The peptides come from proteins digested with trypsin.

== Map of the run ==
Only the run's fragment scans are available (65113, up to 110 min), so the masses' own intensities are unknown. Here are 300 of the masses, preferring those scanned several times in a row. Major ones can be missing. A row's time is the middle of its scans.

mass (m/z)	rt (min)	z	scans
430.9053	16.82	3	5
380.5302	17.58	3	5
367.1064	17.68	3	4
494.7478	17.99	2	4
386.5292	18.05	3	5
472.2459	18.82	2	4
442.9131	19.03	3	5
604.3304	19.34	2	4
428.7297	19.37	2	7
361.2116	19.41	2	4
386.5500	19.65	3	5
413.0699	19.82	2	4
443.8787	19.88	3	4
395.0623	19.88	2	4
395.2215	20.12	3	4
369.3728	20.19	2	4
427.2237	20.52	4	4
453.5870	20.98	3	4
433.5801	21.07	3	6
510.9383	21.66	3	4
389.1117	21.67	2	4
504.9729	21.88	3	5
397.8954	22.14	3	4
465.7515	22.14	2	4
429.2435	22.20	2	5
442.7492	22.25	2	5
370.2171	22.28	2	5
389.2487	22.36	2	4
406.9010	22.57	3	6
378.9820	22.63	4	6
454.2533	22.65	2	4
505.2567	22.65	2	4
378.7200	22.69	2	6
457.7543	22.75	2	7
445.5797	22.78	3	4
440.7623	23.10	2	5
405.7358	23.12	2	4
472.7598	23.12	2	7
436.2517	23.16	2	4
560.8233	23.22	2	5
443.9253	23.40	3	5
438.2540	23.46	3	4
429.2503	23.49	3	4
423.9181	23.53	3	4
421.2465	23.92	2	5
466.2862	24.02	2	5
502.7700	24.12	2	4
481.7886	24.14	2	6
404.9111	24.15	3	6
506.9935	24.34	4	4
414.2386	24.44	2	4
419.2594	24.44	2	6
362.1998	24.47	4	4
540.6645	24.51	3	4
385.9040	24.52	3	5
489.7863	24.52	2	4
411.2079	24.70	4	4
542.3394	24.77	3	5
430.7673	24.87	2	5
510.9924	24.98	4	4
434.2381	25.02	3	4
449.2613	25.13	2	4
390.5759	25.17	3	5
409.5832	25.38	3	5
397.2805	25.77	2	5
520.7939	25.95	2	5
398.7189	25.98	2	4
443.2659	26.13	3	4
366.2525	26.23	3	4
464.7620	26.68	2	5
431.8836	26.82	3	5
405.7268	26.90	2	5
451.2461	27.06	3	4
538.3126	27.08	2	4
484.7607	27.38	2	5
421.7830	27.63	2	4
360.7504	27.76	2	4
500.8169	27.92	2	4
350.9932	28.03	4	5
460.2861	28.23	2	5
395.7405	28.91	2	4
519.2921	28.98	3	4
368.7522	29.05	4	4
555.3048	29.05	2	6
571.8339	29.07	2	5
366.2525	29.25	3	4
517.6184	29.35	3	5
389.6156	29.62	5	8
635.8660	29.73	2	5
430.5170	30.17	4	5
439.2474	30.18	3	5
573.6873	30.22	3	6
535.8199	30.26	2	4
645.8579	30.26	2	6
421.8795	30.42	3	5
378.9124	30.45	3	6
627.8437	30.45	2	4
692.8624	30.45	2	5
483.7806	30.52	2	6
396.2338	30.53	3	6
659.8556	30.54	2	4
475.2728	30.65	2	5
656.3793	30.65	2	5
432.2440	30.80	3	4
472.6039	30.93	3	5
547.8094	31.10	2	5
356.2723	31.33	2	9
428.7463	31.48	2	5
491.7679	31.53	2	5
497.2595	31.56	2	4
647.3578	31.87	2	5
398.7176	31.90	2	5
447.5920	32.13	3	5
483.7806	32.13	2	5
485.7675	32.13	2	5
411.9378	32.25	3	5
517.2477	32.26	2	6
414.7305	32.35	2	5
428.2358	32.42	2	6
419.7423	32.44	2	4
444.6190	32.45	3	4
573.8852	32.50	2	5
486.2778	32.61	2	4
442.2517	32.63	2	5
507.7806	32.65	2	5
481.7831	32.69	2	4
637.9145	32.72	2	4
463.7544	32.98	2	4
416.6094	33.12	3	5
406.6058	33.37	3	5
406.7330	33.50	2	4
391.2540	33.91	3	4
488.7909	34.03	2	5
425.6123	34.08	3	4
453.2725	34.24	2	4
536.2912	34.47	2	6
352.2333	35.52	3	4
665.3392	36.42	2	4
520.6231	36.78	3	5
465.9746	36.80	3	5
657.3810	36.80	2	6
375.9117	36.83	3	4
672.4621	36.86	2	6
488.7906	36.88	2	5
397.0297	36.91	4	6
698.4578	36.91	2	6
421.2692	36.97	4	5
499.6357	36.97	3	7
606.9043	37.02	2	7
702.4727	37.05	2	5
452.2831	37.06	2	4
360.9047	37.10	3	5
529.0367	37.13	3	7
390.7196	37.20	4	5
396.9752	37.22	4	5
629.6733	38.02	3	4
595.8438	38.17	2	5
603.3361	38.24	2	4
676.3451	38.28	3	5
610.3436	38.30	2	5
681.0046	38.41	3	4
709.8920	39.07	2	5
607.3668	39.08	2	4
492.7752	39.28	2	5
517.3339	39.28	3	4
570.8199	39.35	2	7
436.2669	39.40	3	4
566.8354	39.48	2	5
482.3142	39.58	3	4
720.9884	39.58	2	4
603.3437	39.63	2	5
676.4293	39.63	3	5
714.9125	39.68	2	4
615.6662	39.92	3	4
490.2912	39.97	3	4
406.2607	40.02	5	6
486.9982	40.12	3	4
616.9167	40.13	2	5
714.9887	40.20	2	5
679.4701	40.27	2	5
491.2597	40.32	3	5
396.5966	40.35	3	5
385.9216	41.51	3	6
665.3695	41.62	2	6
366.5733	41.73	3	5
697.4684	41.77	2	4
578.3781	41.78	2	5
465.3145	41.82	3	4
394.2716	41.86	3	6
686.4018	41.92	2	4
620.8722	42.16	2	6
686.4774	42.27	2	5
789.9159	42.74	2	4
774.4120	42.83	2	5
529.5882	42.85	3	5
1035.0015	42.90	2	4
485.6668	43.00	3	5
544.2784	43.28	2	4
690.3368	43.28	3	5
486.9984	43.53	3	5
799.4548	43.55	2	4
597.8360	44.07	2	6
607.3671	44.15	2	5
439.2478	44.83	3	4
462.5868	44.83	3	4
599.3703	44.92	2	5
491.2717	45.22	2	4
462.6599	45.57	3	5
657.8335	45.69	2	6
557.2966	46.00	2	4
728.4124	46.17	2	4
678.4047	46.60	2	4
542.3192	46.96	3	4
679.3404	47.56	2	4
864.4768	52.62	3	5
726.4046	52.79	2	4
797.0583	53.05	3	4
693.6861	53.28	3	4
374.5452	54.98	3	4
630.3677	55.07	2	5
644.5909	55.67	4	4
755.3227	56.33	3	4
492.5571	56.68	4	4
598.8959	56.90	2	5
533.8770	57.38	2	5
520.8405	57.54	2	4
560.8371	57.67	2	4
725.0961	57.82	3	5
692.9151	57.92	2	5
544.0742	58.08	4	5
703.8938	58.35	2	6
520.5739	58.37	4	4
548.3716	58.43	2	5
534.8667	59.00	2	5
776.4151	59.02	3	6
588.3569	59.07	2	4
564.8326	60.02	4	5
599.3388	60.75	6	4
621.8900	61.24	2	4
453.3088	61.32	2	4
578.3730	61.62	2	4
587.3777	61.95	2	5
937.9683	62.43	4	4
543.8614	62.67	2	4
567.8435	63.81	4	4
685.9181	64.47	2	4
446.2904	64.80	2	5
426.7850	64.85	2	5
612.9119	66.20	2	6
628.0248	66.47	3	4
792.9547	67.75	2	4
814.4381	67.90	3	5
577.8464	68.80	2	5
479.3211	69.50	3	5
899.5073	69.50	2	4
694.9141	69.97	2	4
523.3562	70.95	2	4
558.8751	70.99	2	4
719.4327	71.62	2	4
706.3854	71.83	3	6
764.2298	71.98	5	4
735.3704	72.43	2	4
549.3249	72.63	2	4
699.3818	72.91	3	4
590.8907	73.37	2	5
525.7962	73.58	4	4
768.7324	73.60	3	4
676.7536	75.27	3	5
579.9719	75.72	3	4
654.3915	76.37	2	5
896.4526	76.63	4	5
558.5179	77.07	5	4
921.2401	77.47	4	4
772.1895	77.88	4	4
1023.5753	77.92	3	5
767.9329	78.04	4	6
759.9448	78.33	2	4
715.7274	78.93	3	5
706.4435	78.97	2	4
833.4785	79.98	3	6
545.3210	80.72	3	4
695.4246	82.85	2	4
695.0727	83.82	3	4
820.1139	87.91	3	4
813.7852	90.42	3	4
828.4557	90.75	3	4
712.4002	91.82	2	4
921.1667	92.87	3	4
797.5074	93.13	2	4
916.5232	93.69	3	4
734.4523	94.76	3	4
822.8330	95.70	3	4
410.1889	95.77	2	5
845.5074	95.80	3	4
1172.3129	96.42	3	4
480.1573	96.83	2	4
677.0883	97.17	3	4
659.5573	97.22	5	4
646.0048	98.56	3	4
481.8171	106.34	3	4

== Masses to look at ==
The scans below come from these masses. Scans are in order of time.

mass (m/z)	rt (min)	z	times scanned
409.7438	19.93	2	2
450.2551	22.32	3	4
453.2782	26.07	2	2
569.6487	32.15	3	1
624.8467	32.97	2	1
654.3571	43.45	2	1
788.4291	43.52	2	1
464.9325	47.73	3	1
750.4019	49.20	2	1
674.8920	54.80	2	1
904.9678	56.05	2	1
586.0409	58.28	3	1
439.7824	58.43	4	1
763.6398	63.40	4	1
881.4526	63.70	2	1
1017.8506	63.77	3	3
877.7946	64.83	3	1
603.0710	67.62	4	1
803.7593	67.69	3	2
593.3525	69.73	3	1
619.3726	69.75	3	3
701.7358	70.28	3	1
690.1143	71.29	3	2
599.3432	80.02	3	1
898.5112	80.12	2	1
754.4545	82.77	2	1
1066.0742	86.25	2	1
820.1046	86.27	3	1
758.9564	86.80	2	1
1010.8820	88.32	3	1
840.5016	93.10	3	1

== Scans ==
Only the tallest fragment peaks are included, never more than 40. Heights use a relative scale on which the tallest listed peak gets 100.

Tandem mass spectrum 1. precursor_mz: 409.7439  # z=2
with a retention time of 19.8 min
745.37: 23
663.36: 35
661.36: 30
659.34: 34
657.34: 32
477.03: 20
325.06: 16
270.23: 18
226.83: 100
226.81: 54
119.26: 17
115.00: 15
Explained peaks: -
Peptide: no reliable match

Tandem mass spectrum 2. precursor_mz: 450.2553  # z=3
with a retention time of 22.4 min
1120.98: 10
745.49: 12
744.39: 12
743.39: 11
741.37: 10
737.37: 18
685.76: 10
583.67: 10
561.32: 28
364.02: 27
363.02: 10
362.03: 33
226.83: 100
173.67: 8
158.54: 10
Explained peaks: -
Peptide: no confident match

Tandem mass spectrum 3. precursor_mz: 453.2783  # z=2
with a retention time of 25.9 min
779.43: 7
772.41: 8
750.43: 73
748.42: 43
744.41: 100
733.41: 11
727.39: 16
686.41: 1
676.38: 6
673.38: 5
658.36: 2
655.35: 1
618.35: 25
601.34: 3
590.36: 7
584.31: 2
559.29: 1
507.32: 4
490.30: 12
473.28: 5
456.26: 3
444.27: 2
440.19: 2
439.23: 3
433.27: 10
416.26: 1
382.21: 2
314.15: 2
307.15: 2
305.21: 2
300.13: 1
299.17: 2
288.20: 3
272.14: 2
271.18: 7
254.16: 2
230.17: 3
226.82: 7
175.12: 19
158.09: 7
Explained peaks: 175.12 -> y1; 288.20 -> y2; 416.26 -> y4; 473.28 -> y5; 433.27 -> b2; 490.30 -> b3; 618.35 -> b5; 158.09 -> y1-NH3; 271.18 -> y2-NH3; 456.26 -> y5-NH3; 590.36 -> a5; 444.27 -> p-H2O^2; 299.17 -> internal-GGAI; 305.21 -> whole tag
Peptide: [TMTpro]-AGGGAIR, probability 35%

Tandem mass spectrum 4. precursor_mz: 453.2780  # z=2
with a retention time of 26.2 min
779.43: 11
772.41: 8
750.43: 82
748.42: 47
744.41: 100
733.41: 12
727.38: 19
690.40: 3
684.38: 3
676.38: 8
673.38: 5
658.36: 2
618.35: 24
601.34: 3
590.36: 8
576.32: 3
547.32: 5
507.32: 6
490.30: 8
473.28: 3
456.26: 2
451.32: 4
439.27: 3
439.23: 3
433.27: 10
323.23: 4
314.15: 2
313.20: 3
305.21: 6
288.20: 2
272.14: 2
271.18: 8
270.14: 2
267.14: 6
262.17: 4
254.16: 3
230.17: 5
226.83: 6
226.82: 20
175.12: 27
Explained peaks: 175.12 -> y1; 288.20 -> y2; 473.28 -> y5; 433.27 -> b2; 490.30 -> b3; 547.32 -> b4; 618.35 -> b5; 271.18 -> y2-NH3; 456.26 -> y5-NH3; 590.36 -> a5; 305.21 -> whole tag
Peptide: [TMTpro]-AGGGAIR, probability 35%; else [TMTpro]-AGGGIAR, probability 5%
These differ by one swap of neighbours.

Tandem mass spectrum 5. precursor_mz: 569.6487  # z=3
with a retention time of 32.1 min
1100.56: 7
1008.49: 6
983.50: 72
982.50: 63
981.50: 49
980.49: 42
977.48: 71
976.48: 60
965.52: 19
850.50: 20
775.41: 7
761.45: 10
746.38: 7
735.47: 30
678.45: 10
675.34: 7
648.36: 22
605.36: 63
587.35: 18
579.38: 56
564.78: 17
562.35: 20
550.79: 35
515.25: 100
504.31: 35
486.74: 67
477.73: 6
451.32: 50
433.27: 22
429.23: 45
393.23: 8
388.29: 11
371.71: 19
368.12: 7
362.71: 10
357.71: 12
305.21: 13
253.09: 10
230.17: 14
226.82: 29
Explained peaks: 451.32 -> y1; 579.38 -> y2; 678.45 -> y3; 735.47 -> y4; 850.50 -> y5; 965.52 -> y6; 433.27 -> b1; 504.31 -> b2; 605.36 -> b3; 371.71 -> b4^2; 429.23 -> b5^2; 486.74 -> b6^2; 515.25 -> b7^2; 564.78 -> b8^2; 562.35 -> y2-NH3; 587.35 -> b3-H2O; 362.71 -> b4-H2O^2; 477.73 -> b6-H2O^2; 253.09 -> internal-HD; 368.12 -> internal-HDD; 305.21 -> whole tag
Peptide: [TMTpro]-QATHDDGVQK[TMTpro], probability 99%

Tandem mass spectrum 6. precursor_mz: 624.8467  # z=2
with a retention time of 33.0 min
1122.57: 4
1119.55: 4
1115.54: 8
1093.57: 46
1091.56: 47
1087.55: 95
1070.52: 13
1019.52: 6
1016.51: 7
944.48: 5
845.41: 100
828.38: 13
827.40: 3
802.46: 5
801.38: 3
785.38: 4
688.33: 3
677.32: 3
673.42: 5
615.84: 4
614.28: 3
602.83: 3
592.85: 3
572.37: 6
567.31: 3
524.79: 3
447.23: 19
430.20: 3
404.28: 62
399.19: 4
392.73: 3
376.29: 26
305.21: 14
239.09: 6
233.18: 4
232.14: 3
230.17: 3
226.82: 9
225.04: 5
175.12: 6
Explained peaks: 175.12 -> y1; 232.14 -> y2; 447.23 -> y4; 677.32 -> y6; 845.41 -> y8; 404.28 -> b1; 572.37 -> b3; 673.42 -> b4; 802.46 -> b5; 430.20 -> y4-NH3; 827.40 -> y8-H2O; 828.38 -> y8-NH3; 376.29 -> a1; 615.84 -> p-H2O^2; 399.19 -> internal-PATE; 614.28 -> internal-PATESQ; 305.21 -> whole tag
Peptide: [TMTpro]-VPATESQGR, probability 99%

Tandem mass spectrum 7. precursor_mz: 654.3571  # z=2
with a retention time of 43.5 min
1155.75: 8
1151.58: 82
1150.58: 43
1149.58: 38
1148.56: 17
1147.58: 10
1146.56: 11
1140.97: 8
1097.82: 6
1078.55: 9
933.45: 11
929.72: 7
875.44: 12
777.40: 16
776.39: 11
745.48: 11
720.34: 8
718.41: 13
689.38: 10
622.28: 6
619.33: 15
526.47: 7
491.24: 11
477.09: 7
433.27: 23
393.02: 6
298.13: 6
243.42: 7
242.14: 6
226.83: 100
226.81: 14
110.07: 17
Explained peaks: 491.24 -> y5; 689.38 -> y7; 875.44 -> y9; 433.27 -> b1; 619.33 -> b3; 718.41 -> b4
Peptide: [TMTpro]-QGEVVGAMGR, probability 70%

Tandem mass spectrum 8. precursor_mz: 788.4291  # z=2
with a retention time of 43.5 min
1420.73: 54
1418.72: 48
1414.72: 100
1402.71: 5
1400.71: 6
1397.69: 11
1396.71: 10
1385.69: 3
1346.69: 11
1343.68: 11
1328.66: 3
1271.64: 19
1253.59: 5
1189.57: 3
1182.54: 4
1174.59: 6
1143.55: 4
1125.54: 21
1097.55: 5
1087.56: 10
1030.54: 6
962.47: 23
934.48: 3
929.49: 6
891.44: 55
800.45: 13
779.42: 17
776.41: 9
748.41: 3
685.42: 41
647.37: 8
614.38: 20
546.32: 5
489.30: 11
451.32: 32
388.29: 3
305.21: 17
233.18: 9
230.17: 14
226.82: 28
Explained peaks: 451.32 -> y1; 614.38 -> y2; 685.42 -> y3; 800.45 -> y4; 929.49 -> y5; 1030.54 -> y6; 1087.56 -> y7; 1174.59 -> y8; 489.30 -> b2; 546.32 -> b3; 647.37 -> b4; 776.41 -> b5; 891.44 -> b6; 962.47 -> b7; 1125.54 -> b8; 748.41 -> a5; 934.48 -> a7; 1097.55 -> a8; 779.42 -> p-H2O^2; 305.21 -> whole tag
Peptide: [TMTpro]-PSGTEDAYK[TMTpro], probability 99%

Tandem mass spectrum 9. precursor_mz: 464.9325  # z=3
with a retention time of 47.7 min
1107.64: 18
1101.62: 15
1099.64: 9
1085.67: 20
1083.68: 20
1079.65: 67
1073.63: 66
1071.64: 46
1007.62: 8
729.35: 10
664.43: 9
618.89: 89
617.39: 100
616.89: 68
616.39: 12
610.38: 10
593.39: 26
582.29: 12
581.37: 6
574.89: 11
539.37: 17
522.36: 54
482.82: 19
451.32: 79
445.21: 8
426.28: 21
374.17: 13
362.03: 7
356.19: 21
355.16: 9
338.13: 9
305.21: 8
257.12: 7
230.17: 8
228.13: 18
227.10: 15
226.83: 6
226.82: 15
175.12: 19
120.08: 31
Explained peaks: 451.32 -> y1; 522.36 -> y2; 593.39 -> y3; 664.43 -> y4; 228.13 -> b2; 356.19 -> b3; 582.29 -> b5; 729.35 -> b6; 355.16 -> internal-QPE; 374.17 -> internal-PEF; 445.21 -> internal-PEFA; 120.08 -> imm. F; 305.21 -> whole tag
Peptide: VQQPEFAAAK[TMTpro], probability 99%

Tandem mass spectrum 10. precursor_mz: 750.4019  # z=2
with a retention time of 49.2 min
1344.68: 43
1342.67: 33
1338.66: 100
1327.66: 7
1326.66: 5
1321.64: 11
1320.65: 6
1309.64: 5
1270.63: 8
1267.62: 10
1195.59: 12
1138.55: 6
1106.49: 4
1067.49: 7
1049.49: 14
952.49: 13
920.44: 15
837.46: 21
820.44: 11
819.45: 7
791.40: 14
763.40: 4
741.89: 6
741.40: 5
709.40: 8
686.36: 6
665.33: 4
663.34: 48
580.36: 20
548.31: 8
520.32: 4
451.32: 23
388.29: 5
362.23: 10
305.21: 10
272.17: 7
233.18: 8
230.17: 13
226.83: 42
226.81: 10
Explained peaks: 451.32 -> y1; 580.36 -> y2; 709.40 -> y3; 837.46 -> y4; 952.49 -> y5; 1138.55 -> y6; 362.23 -> b1; 548.31 -> b2; 663.34 -> b3; 791.40 -> b4; 920.44 -> b5; 1049.49 -> b6; 819.45 -> y4-H2O; 820.44 -> y4-NH3; 520.32 -> a2; 763.40 -> a4; 741.40 -> p-H2O^2; 741.89 -> p-NH3^2; 305.21 -> whole tag
Peptide: [TMTpro]-GWDQEEK[TMTpro], probability 99%

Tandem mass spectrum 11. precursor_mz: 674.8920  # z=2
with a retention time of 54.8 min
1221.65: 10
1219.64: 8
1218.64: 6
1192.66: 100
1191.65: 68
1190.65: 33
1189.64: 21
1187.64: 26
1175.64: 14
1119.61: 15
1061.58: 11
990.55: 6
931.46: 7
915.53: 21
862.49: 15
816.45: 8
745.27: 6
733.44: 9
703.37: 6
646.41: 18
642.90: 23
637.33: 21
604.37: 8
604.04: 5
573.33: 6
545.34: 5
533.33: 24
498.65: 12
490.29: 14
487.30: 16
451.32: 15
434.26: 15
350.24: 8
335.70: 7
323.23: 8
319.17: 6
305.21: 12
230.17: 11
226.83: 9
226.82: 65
Explained peaks: 487.30 -> y4; 703.37 -> y6; 816.45 -> y7; 915.53 -> y8; 434.26 -> b1; 533.33 -> b2; 646.41 -> b3; 733.44 -> b4; 862.49 -> b5; 990.55 -> b6; 1061.58 -> b7; 305.21 -> whole tag
Peptide: [TMTpro]-EVLSEQALR, probability 99%

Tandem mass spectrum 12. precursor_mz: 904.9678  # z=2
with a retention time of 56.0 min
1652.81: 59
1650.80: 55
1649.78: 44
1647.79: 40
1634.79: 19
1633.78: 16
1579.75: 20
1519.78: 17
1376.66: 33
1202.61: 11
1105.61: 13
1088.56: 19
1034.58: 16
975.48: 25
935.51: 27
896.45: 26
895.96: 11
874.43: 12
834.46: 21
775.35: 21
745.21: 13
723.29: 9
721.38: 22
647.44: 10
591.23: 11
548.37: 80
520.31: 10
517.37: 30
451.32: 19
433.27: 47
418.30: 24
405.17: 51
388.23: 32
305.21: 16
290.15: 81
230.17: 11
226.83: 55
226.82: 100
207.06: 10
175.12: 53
Explained peaks: 175.12 -> y1; 290.15 -> y2; 405.17 -> y3; 591.23 -> y5; 775.35 -> y7; 874.43 -> y8; 975.48 -> y9; 1088.56 -> y10; 1202.61 -> y11; 1376.66 -> y13; 433.27 -> b1; 520.31 -> b2; 721.38 -> b4; 834.46 -> b5; 935.51 -> b6; 1034.58 -> b7; 1105.61 -> b8; 1519.78 -> b12; 895.96 -> p-H2O^2; 896.45 -> p-NH3^2; 305.21 -> whole tag
Peptide: [TMTpro]-QSSNITVALADDDR, probability 99%

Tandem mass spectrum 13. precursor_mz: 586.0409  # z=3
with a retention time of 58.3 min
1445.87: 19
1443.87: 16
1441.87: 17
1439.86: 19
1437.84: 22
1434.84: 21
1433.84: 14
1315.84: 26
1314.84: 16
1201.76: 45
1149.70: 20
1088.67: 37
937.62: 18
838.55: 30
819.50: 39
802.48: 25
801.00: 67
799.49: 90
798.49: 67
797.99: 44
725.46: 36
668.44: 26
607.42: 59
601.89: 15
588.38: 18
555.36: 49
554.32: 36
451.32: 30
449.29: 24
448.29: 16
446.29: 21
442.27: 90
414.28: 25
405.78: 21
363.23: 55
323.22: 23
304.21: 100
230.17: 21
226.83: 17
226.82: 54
Explained peaks: 607.42 -> y2; 304.21 -> y2^2; 819.50 -> y4; 1088.67 -> y7; 1201.76 -> y8; 1314.84 -> y9; 442.27 -> b1; 555.36 -> b2; 668.44 -> b3; 725.46 -> b4; 363.23 -> b4^2; 838.55 -> b5; 937.62 -> b6; 1149.70 -> b8; 802.48 -> y4-NH3; 414.28 -> a1; 1315.84 -> y9 isotope
Peptide: [TMTpro]-HILGIVPDK[TMTpro]R, probability 99%

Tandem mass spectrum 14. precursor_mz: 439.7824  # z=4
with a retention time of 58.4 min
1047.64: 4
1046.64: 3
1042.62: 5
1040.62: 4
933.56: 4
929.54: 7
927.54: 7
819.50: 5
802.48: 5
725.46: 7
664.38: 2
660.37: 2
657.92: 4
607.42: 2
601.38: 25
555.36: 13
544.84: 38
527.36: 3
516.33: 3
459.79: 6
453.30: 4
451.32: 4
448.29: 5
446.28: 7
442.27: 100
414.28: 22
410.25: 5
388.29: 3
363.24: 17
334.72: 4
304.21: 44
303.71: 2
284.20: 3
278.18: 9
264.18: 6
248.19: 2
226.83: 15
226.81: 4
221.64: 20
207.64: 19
The same neutral mass as scan 13, at another charge and at about the same time. Recurring here: scan 13's b1, b2, b4, b4^2, y2, y2^2 and y4.
Explained peaks: 607.42 -> y2; 304.21 -> y2^2; 819.50 -> y4; 410.25 -> y4^2; 459.79 -> y5^2; 516.33 -> y6^2; 544.84 -> y7^2; 601.38 -> y8^2; 657.92 -> y9^2; 442.27 -> b1; 221.64 -> b1^2; 555.36 -> b2; 278.18 -> b2^2; 334.72 -> b3^2; 725.46 -> b4; 363.24 -> b4^2; 802.48 -> y4-NH3; 414.28 -> a1; 527.36 -> a2; 284.20 -> internal-ILG
Peptide: [TMTpro]-HILGIVPDK[TMTpro]R, probability 99%

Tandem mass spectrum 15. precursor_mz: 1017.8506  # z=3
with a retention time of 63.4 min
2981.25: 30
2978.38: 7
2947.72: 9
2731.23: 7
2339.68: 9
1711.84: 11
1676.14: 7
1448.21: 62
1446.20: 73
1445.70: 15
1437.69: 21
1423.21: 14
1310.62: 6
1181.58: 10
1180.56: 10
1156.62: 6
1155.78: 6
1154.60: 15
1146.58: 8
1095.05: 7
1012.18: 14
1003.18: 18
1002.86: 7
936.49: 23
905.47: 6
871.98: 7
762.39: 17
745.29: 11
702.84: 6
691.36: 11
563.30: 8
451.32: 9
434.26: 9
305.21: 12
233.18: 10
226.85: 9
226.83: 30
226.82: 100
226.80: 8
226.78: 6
Explained peaks: 451.32 -> y1; 1154.60 -> y7; 871.98 -> y12^2; 936.49 -> y13^2; 1095.05 -> y16^2; 434.26 -> b1; 563.30 -> b2; 691.36 -> b3; 762.39 -> b4; 1180.56 -> b8; 1012.18 -> p-NH3^3; 305.21 -> whole tag
Peptide: [TMTpro]-T[Formyl]EQATTTDELAFTRPYGEQEK[TMTpro], probability 40%

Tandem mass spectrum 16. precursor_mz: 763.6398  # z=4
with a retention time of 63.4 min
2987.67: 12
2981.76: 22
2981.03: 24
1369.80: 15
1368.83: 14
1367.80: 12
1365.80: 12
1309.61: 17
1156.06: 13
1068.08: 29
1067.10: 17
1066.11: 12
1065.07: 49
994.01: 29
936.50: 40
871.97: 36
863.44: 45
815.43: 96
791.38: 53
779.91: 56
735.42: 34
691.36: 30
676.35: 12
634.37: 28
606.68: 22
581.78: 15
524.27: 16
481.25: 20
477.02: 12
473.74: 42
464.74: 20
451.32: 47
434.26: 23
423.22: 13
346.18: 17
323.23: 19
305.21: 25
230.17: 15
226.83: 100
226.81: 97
Explained peaks: 451.32 -> y1; 779.91 -> y10^2; 815.43 -> y11^2; 871.97 -> y12^2; 936.50 -> y13^2; 994.01 -> y14^2; 434.26 -> b1; 691.36 -> b3; 863.44 -> b5; 1309.61 -> b9; 305.21 -> whole tag
Peptide: [TMTpro]-T[Formyl]EQATTTDELAFTRPYGEQEK[TMTpro], probability 40%

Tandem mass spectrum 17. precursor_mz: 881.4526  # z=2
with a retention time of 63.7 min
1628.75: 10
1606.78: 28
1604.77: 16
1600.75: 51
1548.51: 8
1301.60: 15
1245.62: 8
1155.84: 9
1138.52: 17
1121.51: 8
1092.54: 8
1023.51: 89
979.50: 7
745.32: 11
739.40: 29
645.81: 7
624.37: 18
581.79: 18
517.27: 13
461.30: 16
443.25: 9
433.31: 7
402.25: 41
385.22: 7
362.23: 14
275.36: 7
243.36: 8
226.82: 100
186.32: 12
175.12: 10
Explained peaks: 175.12 -> y1; 402.25 -> y3; 517.27 -> y4; 1023.51 -> y8; 1138.52 -> y9; 1301.60 -> y10; 362.23 -> b1; 461.30 -> b2; 624.37 -> b3; 739.40 -> b4; 1245.62 -> b8; 385.22 -> y3-NH3; 1121.51 -> y9-NH3; 433.31 -> a2
Peptide: [TMTpro]-GVYN[Deamidated]TYIEDNLR, probability 99%

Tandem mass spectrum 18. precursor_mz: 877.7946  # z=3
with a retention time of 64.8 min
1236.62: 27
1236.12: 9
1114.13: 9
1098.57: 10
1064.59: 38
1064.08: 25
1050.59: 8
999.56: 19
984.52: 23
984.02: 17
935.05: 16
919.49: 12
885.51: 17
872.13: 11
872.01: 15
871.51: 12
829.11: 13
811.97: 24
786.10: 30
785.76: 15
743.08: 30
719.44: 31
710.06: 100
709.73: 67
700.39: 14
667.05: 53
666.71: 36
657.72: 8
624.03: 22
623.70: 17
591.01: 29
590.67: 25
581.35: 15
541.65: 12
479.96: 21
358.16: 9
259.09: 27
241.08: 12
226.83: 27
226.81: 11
Explained peaks: 719.44 -> b8^2; 811.97 -> b10^2; 885.51 -> b11^2; 935.05 -> b12^2; 999.56 -> b13^2; 1064.08 -> b14^2; 259.09 -> y2-H2O; 872.13 -> p-NH3^3; 1064.59 -> b14^2 isotope
Peptide: [TMTpro]-RAATSVK[TMTpro]DANFVEEVEEE, probability 90%

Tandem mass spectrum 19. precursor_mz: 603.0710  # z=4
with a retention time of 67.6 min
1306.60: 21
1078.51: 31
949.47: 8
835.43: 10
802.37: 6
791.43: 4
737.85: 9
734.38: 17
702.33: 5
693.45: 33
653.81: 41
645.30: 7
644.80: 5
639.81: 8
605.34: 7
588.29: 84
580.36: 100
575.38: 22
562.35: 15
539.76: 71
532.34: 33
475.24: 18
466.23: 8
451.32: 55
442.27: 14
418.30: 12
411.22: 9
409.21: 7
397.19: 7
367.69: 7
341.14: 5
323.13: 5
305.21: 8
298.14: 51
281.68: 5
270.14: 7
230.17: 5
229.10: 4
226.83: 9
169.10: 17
Explained peaks: 451.32 -> y1; 580.36 -> y2; 693.45 -> y3; 442.27 -> b1; 605.34 -> b2; 734.38 -> b3; 367.69 -> b3^2; 835.43 -> b4; 949.47 -> b5; 475.24 -> b5^2; 1078.51 -> b6; 539.76 -> b6^2; 588.29 -> b7^2; 1306.60 -> b8; 653.81 -> b8^2; 702.33 -> b9^2; 737.85 -> b10^2; 802.37 -> b11^2; 562.35 -> y2-H2O; 281.68 -> y2-H2O^2; 409.21 -> b4-H2O^2; 466.23 -> b5-H2O^2; 644.80 -> b8-H2O^2; 645.30 -> b8-NH3^2; 169.10 -> internal-PA; 229.10 -> internal-PM; 298.14 -> internal-PAE; 323.13 -> internal-NEP-H2O; 341.14 -> internal-NEP; 397.19 -> internal-PMPA; 411.22 -> internal-PAEL; 305.21 -> whole tag
Peptide: [TMTpro]-HYETNEPMPAELIEK[TMTpro], probability 99%

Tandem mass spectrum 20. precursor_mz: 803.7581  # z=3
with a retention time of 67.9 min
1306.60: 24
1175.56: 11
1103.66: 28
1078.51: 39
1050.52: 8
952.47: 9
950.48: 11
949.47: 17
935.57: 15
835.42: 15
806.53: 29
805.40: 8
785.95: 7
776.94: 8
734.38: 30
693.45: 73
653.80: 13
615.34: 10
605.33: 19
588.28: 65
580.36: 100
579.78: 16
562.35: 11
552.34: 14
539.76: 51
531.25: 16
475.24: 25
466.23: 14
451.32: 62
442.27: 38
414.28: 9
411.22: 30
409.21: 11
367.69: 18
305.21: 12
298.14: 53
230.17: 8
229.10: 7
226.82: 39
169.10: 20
The same neutral mass as scan 19, at another charge and at about the same time. Recurring here: scan 19's b6, b6^2, b7^2, b8, b8^2, y1, y2 and y3.
Explained peaks: 451.32 -> y1; 580.36 -> y2; 693.45 -> y3; 806.53 -> y4; 935.57 -> y5; 1103.66 -> y7; 552.34 -> y7^2; 442.27 -> b1; 605.33 -> b2; 734.38 -> b3; 367.69 -> b3^2; 835.42 -> b4; 949.47 -> b5; 475.24 -> b5^2; 1078.51 -> b6; 539.76 -> b6^2; 1175.56 -> b7; 588.28 -> b7^2; 1306.60 -> b8; 653.80 -> b8^2; 562.35 -> y2-H2O; 409.21 -> b4-H2O^2; 466.23 -> b5-H2O^2; 579.78 -> b7-NH3^2; 414.28 -> a1; 1050.52 -> a6; 169.10 -> internal-PA; 229.10 -> internal-PM; 298.14 -> internal-PAE; 411.22 -> internal-PAEL; 305.21 -> whole tag
Peptide: [TMTpro]-HYETNEPMPAELIEK[TMTpro], probability 99%

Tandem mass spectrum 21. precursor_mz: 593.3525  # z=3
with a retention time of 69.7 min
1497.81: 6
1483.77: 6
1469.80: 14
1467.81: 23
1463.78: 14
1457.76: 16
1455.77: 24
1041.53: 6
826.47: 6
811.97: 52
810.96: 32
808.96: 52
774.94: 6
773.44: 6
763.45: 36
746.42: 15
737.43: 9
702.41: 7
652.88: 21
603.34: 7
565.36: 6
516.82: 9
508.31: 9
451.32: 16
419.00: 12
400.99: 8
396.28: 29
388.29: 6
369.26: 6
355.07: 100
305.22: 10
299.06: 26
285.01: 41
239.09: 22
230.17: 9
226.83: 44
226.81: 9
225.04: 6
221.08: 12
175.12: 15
Explained peaks: 175.12 -> y1; 763.45 -> y6; 1041.53 -> y8; 369.26 -> b1^2; 508.31 -> b3^2; 652.88 -> b5^2; 702.41 -> b6^2; 746.42 -> y6-NH3; 305.22 -> whole tag
Peptide: [TMTpro]-K[TMTpro]YDW[Trp->Kynurenin]VVSLR, probability 90%

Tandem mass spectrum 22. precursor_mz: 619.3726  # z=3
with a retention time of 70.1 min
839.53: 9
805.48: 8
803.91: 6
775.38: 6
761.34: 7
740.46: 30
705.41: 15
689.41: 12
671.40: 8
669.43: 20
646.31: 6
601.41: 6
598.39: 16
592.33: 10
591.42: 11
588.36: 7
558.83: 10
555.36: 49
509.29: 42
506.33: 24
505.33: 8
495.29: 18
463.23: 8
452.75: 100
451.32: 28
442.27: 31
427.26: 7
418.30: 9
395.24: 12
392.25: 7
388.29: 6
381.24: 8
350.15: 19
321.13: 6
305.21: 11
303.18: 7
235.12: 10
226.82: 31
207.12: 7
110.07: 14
Explained peaks: 451.32 -> y1; 598.39 -> y2; 669.43 -> y3; 740.46 -> y4; 839.53 -> y5; 442.27 -> b1; 555.36 -> b2; 395.24 -> b4^2; 452.75 -> b5^2; 509.29 -> b6^2; 558.83 -> b7^2; 207.12 -> internal-PH-CO; 235.12 -> internal-PH; 350.15 -> internal-PHD; 463.23 -> internal-LPHD; 110.07 -> imm. H; 305.21 -> whole tag
Peptide: [TMTpro]-HLPHDLVAAFK[TMTpro], probability 99%
Looks chimeric with: [TMTpro]-SPVTLEYDLDDAGR [z=3] - 303.18 -> y3; 588.36 -> b3; 646.31 -> y6; 689.41 -> b4; 761.34 -> y7

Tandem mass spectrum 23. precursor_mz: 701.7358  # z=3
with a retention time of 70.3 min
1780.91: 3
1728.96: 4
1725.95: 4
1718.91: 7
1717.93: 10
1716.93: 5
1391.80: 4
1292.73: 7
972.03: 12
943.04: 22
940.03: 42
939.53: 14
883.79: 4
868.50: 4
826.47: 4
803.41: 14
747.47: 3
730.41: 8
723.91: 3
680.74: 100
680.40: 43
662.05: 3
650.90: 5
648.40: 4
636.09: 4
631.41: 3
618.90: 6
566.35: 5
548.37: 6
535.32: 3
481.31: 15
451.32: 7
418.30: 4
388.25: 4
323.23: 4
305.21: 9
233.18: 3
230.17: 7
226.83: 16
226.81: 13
Explained peaks: 803.41 -> y7; 1292.73 -> y9; 1391.80 -> y10; 826.47 -> y12^2; 868.50 -> b5; 650.90 -> b6^2; 535.32 -> b2-CH4SO; 648.40 -> b3-CH4SO; 747.47 -> b4-CH4SO; 680.40 -> p-CH4SO^3; 305.21 -> whole tag; 680.74 -> p-CH4SO^3 isotope
Peptide: [TMTpro]-M[Oxidation]FIVGK[TMTpro]PTIMGER, probability 90%

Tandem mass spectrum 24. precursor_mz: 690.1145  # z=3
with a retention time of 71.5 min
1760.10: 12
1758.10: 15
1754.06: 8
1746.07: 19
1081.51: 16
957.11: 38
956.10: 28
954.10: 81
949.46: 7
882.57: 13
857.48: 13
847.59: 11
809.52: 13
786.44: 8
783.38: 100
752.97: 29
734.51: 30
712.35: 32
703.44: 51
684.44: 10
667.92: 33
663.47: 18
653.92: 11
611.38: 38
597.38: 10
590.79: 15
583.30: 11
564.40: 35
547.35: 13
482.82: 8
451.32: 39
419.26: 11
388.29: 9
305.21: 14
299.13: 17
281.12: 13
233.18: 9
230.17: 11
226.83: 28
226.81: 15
Explained peaks: 451.32 -> y1; 564.40 -> y2; 663.47 -> y3; 734.51 -> y4; 847.59 -> y5; 419.26 -> b1; 482.82 -> b3^2; 547.35 -> b4^2; 611.38 -> b5^2; 667.92 -> b6^2; 703.44 -> b7^2; 752.97 -> b8^2; 809.52 -> b9^2; 684.44 -> p-NH3^3; 305.21 -> whole tag
Peptide: [TMTpro]-NIK[TMTpro]EQIAVLK[TMTpro], probability 99%

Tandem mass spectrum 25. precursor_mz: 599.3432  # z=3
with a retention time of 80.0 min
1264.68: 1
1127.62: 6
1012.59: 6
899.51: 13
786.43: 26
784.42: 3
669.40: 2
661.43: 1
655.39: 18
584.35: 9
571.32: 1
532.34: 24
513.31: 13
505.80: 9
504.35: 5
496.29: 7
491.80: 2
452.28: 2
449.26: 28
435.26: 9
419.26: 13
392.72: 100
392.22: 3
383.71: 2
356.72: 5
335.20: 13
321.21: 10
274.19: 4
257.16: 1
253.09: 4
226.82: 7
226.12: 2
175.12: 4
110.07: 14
Explained peaks: 175.12 -> y1; 513.31 -> y5; 257.16 -> y5^2; 584.35 -> y6; 655.39 -> y7; 786.43 -> y8; 899.51 -> y9; 1012.59 -> y10; 1127.62 -> y11; 1264.68 -> y12; 419.26 -> b1; 532.34 -> b2; 669.40 -> b3; 335.20 -> b3^2; 784.42 -> b4; 392.72 -> b4^2; 449.26 -> b5^2; 505.80 -> b6^2; 571.32 -> b7^2; 496.29 -> y5-NH3; 383.71 -> b4-H2O^2; 504.35 -> a2; 226.12 -> internal-PAG; 253.09 -> internal-HD; 110.07 -> imm. H
Peptide: [TMTpro]-NLHDLLMAAPAGLR, probability 99%

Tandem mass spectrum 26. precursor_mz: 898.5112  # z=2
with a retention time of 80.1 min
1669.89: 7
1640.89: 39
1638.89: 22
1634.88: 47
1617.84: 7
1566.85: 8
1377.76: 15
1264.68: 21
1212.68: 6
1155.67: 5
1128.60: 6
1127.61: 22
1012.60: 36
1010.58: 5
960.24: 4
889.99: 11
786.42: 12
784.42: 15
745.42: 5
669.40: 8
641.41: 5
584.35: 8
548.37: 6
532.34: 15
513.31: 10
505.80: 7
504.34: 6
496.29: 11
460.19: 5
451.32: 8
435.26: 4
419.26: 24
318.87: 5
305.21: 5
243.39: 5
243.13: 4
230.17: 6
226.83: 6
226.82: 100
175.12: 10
Same neutral mass as scan 25, in a different charge state and at about the same time. The peaks in common include scan 25's b4, y1, y5, y6, y8, y10, y11 and y12.
Explained peaks: 175.12 -> y1; 513.31 -> y5; 584.35 -> y6; 786.42 -> y8; 1012.60 -> y10; 1127.61 -> y11; 1264.68 -> y12; 1377.76 -> y13; 419.26 -> b1; 532.34 -> b2; 669.40 -> b3; 784.42 -> b4; 1010.58 -> b6; 1212.68 -> b8; 496.29 -> y5-NH3; 504.34 -> a2; 641.41 -> a3; 889.99 -> p-NH3^2; 305.21 -> whole tag
Peptide: [TMTpro]-NLHDLLMAAPAGLR, probability 99%

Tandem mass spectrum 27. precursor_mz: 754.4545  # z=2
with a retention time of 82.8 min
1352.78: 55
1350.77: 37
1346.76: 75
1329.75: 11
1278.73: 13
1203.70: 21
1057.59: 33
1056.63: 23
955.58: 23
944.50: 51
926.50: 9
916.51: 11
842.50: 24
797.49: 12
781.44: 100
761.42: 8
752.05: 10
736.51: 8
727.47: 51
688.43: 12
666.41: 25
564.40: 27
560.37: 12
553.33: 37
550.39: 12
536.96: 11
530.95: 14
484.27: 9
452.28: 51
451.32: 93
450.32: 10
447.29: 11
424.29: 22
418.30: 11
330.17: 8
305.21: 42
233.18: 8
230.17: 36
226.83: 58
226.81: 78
Explained peaks: 451.32 -> y1; 564.40 -> y2; 727.47 -> y3; 842.50 -> y4; 955.58 -> y5; 1056.63 -> y6; 452.28 -> b1; 553.33 -> b2; 666.41 -> b3; 781.44 -> b4; 944.50 -> b5; 1057.59 -> b6; 926.50 -> b5-H2O; 424.29 -> a1; 916.51 -> a5; 330.17 -> internal-TLD; 305.21 -> whole tag
Peptide: [TMTpro]-FTLDYLK[TMTpro], probability 99%

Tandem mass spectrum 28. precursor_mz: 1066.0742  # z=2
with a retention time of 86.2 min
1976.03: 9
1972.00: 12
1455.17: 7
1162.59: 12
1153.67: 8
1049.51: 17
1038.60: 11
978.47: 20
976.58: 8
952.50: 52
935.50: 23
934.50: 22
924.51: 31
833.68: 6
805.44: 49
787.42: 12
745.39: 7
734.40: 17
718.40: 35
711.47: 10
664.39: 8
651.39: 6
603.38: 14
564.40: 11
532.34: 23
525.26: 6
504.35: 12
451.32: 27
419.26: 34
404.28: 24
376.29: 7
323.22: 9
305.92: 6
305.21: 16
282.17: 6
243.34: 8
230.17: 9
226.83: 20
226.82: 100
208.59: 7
Explained peaks: 451.32 -> y1; 564.40 -> y2; 711.47 -> y3; 1153.67 -> y7; 419.26 -> b1; 532.34 -> b2; 734.40 -> b4; 978.47 -> b6; 1049.51 -> b7; 1162.59 -> b8; 504.35 -> a2; 305.21 -> whole tag
Peptide: [TMTpro]-NLSDEDAIEEFLK[TMTpro], probability 99%

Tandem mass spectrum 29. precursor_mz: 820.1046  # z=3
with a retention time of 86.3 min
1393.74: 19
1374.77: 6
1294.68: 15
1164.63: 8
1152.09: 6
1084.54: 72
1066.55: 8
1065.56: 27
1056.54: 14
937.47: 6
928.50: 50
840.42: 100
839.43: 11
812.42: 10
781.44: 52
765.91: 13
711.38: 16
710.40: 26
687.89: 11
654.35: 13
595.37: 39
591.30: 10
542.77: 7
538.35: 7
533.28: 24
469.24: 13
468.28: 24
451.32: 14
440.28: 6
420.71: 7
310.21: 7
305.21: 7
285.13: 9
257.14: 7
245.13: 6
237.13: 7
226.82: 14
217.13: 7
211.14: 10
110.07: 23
Explained peaks: 451.32 -> y1; 538.35 -> y2; 595.37 -> y3; 710.40 -> y4; 781.44 -> y5; 928.50 -> y6; 1065.56 -> y7; 533.28 -> y7^2; 1164.63 -> y8; 1374.77 -> y10; 687.89 -> y10^2; 468.28 -> b1; 654.35 -> b2; 711.38 -> b3; 840.42 -> b4; 937.47 -> b5; 1084.54 -> b6; 1294.68 -> b8; 1393.74 -> b9; 765.91 -> b10^2; 440.28 -> a1; 812.42 -> a4; 1056.54 -> a6; 211.14 -> internal-PI; 217.13 -> internal-PF-CO; 237.13 -> internal-VH; 245.13 -> internal-PF; 257.14 -> internal-HF-CO; 285.13 -> internal-HF; 310.21 -> internal-PIV; 110.07 -> imm. H; 305.21 -> whole tag
Peptide: [TMTpro]-YWGEPFPIVHFADGSK[TMTpro], probability 99%

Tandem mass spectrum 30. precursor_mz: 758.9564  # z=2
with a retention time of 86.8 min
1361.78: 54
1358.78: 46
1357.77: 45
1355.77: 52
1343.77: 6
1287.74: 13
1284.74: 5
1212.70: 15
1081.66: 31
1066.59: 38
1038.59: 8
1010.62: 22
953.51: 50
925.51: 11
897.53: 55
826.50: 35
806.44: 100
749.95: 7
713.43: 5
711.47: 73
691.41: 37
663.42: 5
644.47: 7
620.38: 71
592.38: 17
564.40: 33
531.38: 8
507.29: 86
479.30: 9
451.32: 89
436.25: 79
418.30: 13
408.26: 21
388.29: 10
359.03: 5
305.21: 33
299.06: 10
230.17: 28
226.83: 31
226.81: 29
Explained peaks: 451.32 -> y1; 564.40 -> y2; 711.47 -> y3; 826.50 -> y4; 897.53 -> y5; 1010.62 -> y6; 1081.66 -> y7; 436.25 -> b1; 507.29 -> b2; 620.38 -> b3; 691.41 -> b4; 806.44 -> b5; 953.51 -> b6; 1066.59 -> b7; 408.26 -> a1; 479.30 -> a2; 592.38 -> a3; 663.42 -> a4; 925.51 -> a6; 1038.59 -> a7; 749.95 -> p-H2O^2; 305.21 -> whole tag
Peptide: [TMTpro]-MAIADFLK[TMTpro], probability 99%

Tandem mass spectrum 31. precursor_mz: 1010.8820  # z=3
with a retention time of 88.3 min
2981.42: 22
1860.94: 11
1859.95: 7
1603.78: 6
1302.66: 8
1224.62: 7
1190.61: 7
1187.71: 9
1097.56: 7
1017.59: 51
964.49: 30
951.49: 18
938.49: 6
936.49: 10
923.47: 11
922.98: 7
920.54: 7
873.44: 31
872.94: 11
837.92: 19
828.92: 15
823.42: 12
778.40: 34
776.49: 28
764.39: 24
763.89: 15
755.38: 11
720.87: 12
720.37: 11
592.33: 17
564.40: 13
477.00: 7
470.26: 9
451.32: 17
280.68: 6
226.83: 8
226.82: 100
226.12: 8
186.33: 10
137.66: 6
Explained peaks: 451.32 -> y1; 564.40 -> y2; 776.49 -> y4; 920.54 -> y6; 1017.59 -> y7; 1187.71 -> y9; 592.33 -> b3; 778.40 -> b4; 964.49 -> b5; 1302.66 -> b8; 720.37 -> b9^2; 763.89 -> b10^2; 872.94 -> b12^2; 755.38 -> b10-NH3^2; 828.92 -> b11-NH3^2; 936.49 -> a5; 226.12 -> internal-PQ; 720.87 -> b9^2 isotope; 764.39 -> b10^2 isotope
Peptide: [TMTpro]-SEAWWPQLHSFAVGLPGSPDLK[TMTpro], probability 99%

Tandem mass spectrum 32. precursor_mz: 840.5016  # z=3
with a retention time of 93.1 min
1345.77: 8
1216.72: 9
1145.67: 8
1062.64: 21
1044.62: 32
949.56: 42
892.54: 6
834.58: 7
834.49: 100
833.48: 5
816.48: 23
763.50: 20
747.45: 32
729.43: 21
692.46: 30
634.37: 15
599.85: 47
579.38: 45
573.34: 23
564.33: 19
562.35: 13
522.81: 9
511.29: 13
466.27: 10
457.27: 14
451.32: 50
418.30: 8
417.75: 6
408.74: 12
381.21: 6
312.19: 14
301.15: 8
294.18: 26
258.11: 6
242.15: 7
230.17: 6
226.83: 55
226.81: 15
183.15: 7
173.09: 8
Explained peaks: 451.32 -> y1; 579.38 -> y2; 692.46 -> y3; 763.50 -> y4; 892.54 -> y5; 949.56 -> y6; 1062.64 -> y7; 418.30 -> b1; 634.37 -> b3; 747.45 -> b4; 834.49 -> b5; 1044.62 -> b7; 1145.67 -> b8; 1216.72 -> b9; 562.35 -> y2-NH3; 466.27 -> y6-H2O^2; 729.43 -> y11-H2O^2; 816.48 -> b5-H2O; 173.09 -> internal-TA; 242.15 -> internal-QI; 258.11 -> internal-GEA; 294.18 -> internal-PIT-H2O; 301.15 -> internal-TAQ; 312.19 -> internal-PIT; 511.29 -> internal-PITAQ
Peptide: [TMTpro]-ISELSPITAQILGEALQK[TMTpro], probability 99%

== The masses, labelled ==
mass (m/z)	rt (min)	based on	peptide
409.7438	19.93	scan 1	no label
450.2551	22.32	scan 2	no label
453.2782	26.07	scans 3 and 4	[TMTpro]-AGGGAIR (only a guess)
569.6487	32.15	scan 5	[TMTpro]-QATHDDGVQK[TMTpro]
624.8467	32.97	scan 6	[TMTpro]-VPATESQGR
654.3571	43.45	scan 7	[TMTpro]-QGEVVGAMGR (uncertain)
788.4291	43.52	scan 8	[TMTpro]-PSGTEDAYK[TMTpro]
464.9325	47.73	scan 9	VQQPEFAAAK[TMTpro]
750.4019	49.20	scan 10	[TMTpro]-GWDQEEK[TMTpro]
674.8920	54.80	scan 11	[TMTpro]-EVLSEQALR
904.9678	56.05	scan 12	[TMTpro]-QSSNITVALADDDR
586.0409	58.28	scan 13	[TMTpro]-HILGIVPDK[TMTpro]R
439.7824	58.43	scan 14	[TMTpro]-HILGIVPDK[TMTpro]R
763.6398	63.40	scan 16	[TMTpro]-T[Formyl]EQATTTDELAFTRPYGEQEK[TMTpro] (only a guess)
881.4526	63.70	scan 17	[TMTpro]-GVYN[Deamidated]TYIEDNLR
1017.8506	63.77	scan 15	[TMTpro]-T[Formyl]EQATTTDELAFTRPYGEQEK[TMTpro] (only a guess)
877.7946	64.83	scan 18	[TMTpro]-RAATSVK[TMTpro]DANFVEEVEEE
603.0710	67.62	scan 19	[TMTpro]-HYETNEPMPAELIEK[TMTpro]
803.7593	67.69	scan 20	[TMTpro]-HYETNEPMPAELIEK[TMTpro]
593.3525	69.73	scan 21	[TMTpro]-K[TMTpro]YDW[Trp->Kynurenin]VVSLR
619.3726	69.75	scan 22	[TMTpro]-HLPHDLVAAFK[TMTpro]
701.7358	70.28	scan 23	[TMTpro]-M[Oxidation]FIVGK[TMTpro]PTIMGER
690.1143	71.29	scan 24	[TMTpro]-NIK[TMTpro]EQIAVLK[TMTpro]
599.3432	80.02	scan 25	[TMTpro]-NLHDLLMAAPAGLR
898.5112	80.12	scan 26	[TMTpro]-NLHDLLMAAPAGLR
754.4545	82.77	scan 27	[TMTpro]-FTLDYLK[TMTpro]
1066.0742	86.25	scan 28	[TMTpro]-NLSDEDAIEEFLK[TMTpro]
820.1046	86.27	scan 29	[TMTpro]-YWGEPFPIVHFADGSK[TMTpro]
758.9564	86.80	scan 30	[TMTpro]-MAIADFLK[TMTpro]
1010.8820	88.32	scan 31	[TMTpro]-SEAWWPQLHSFAVGLPGSPDLK[TMTpro]
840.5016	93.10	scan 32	[TMTpro]-ISELSPITAQILGEALQK[TMTpro]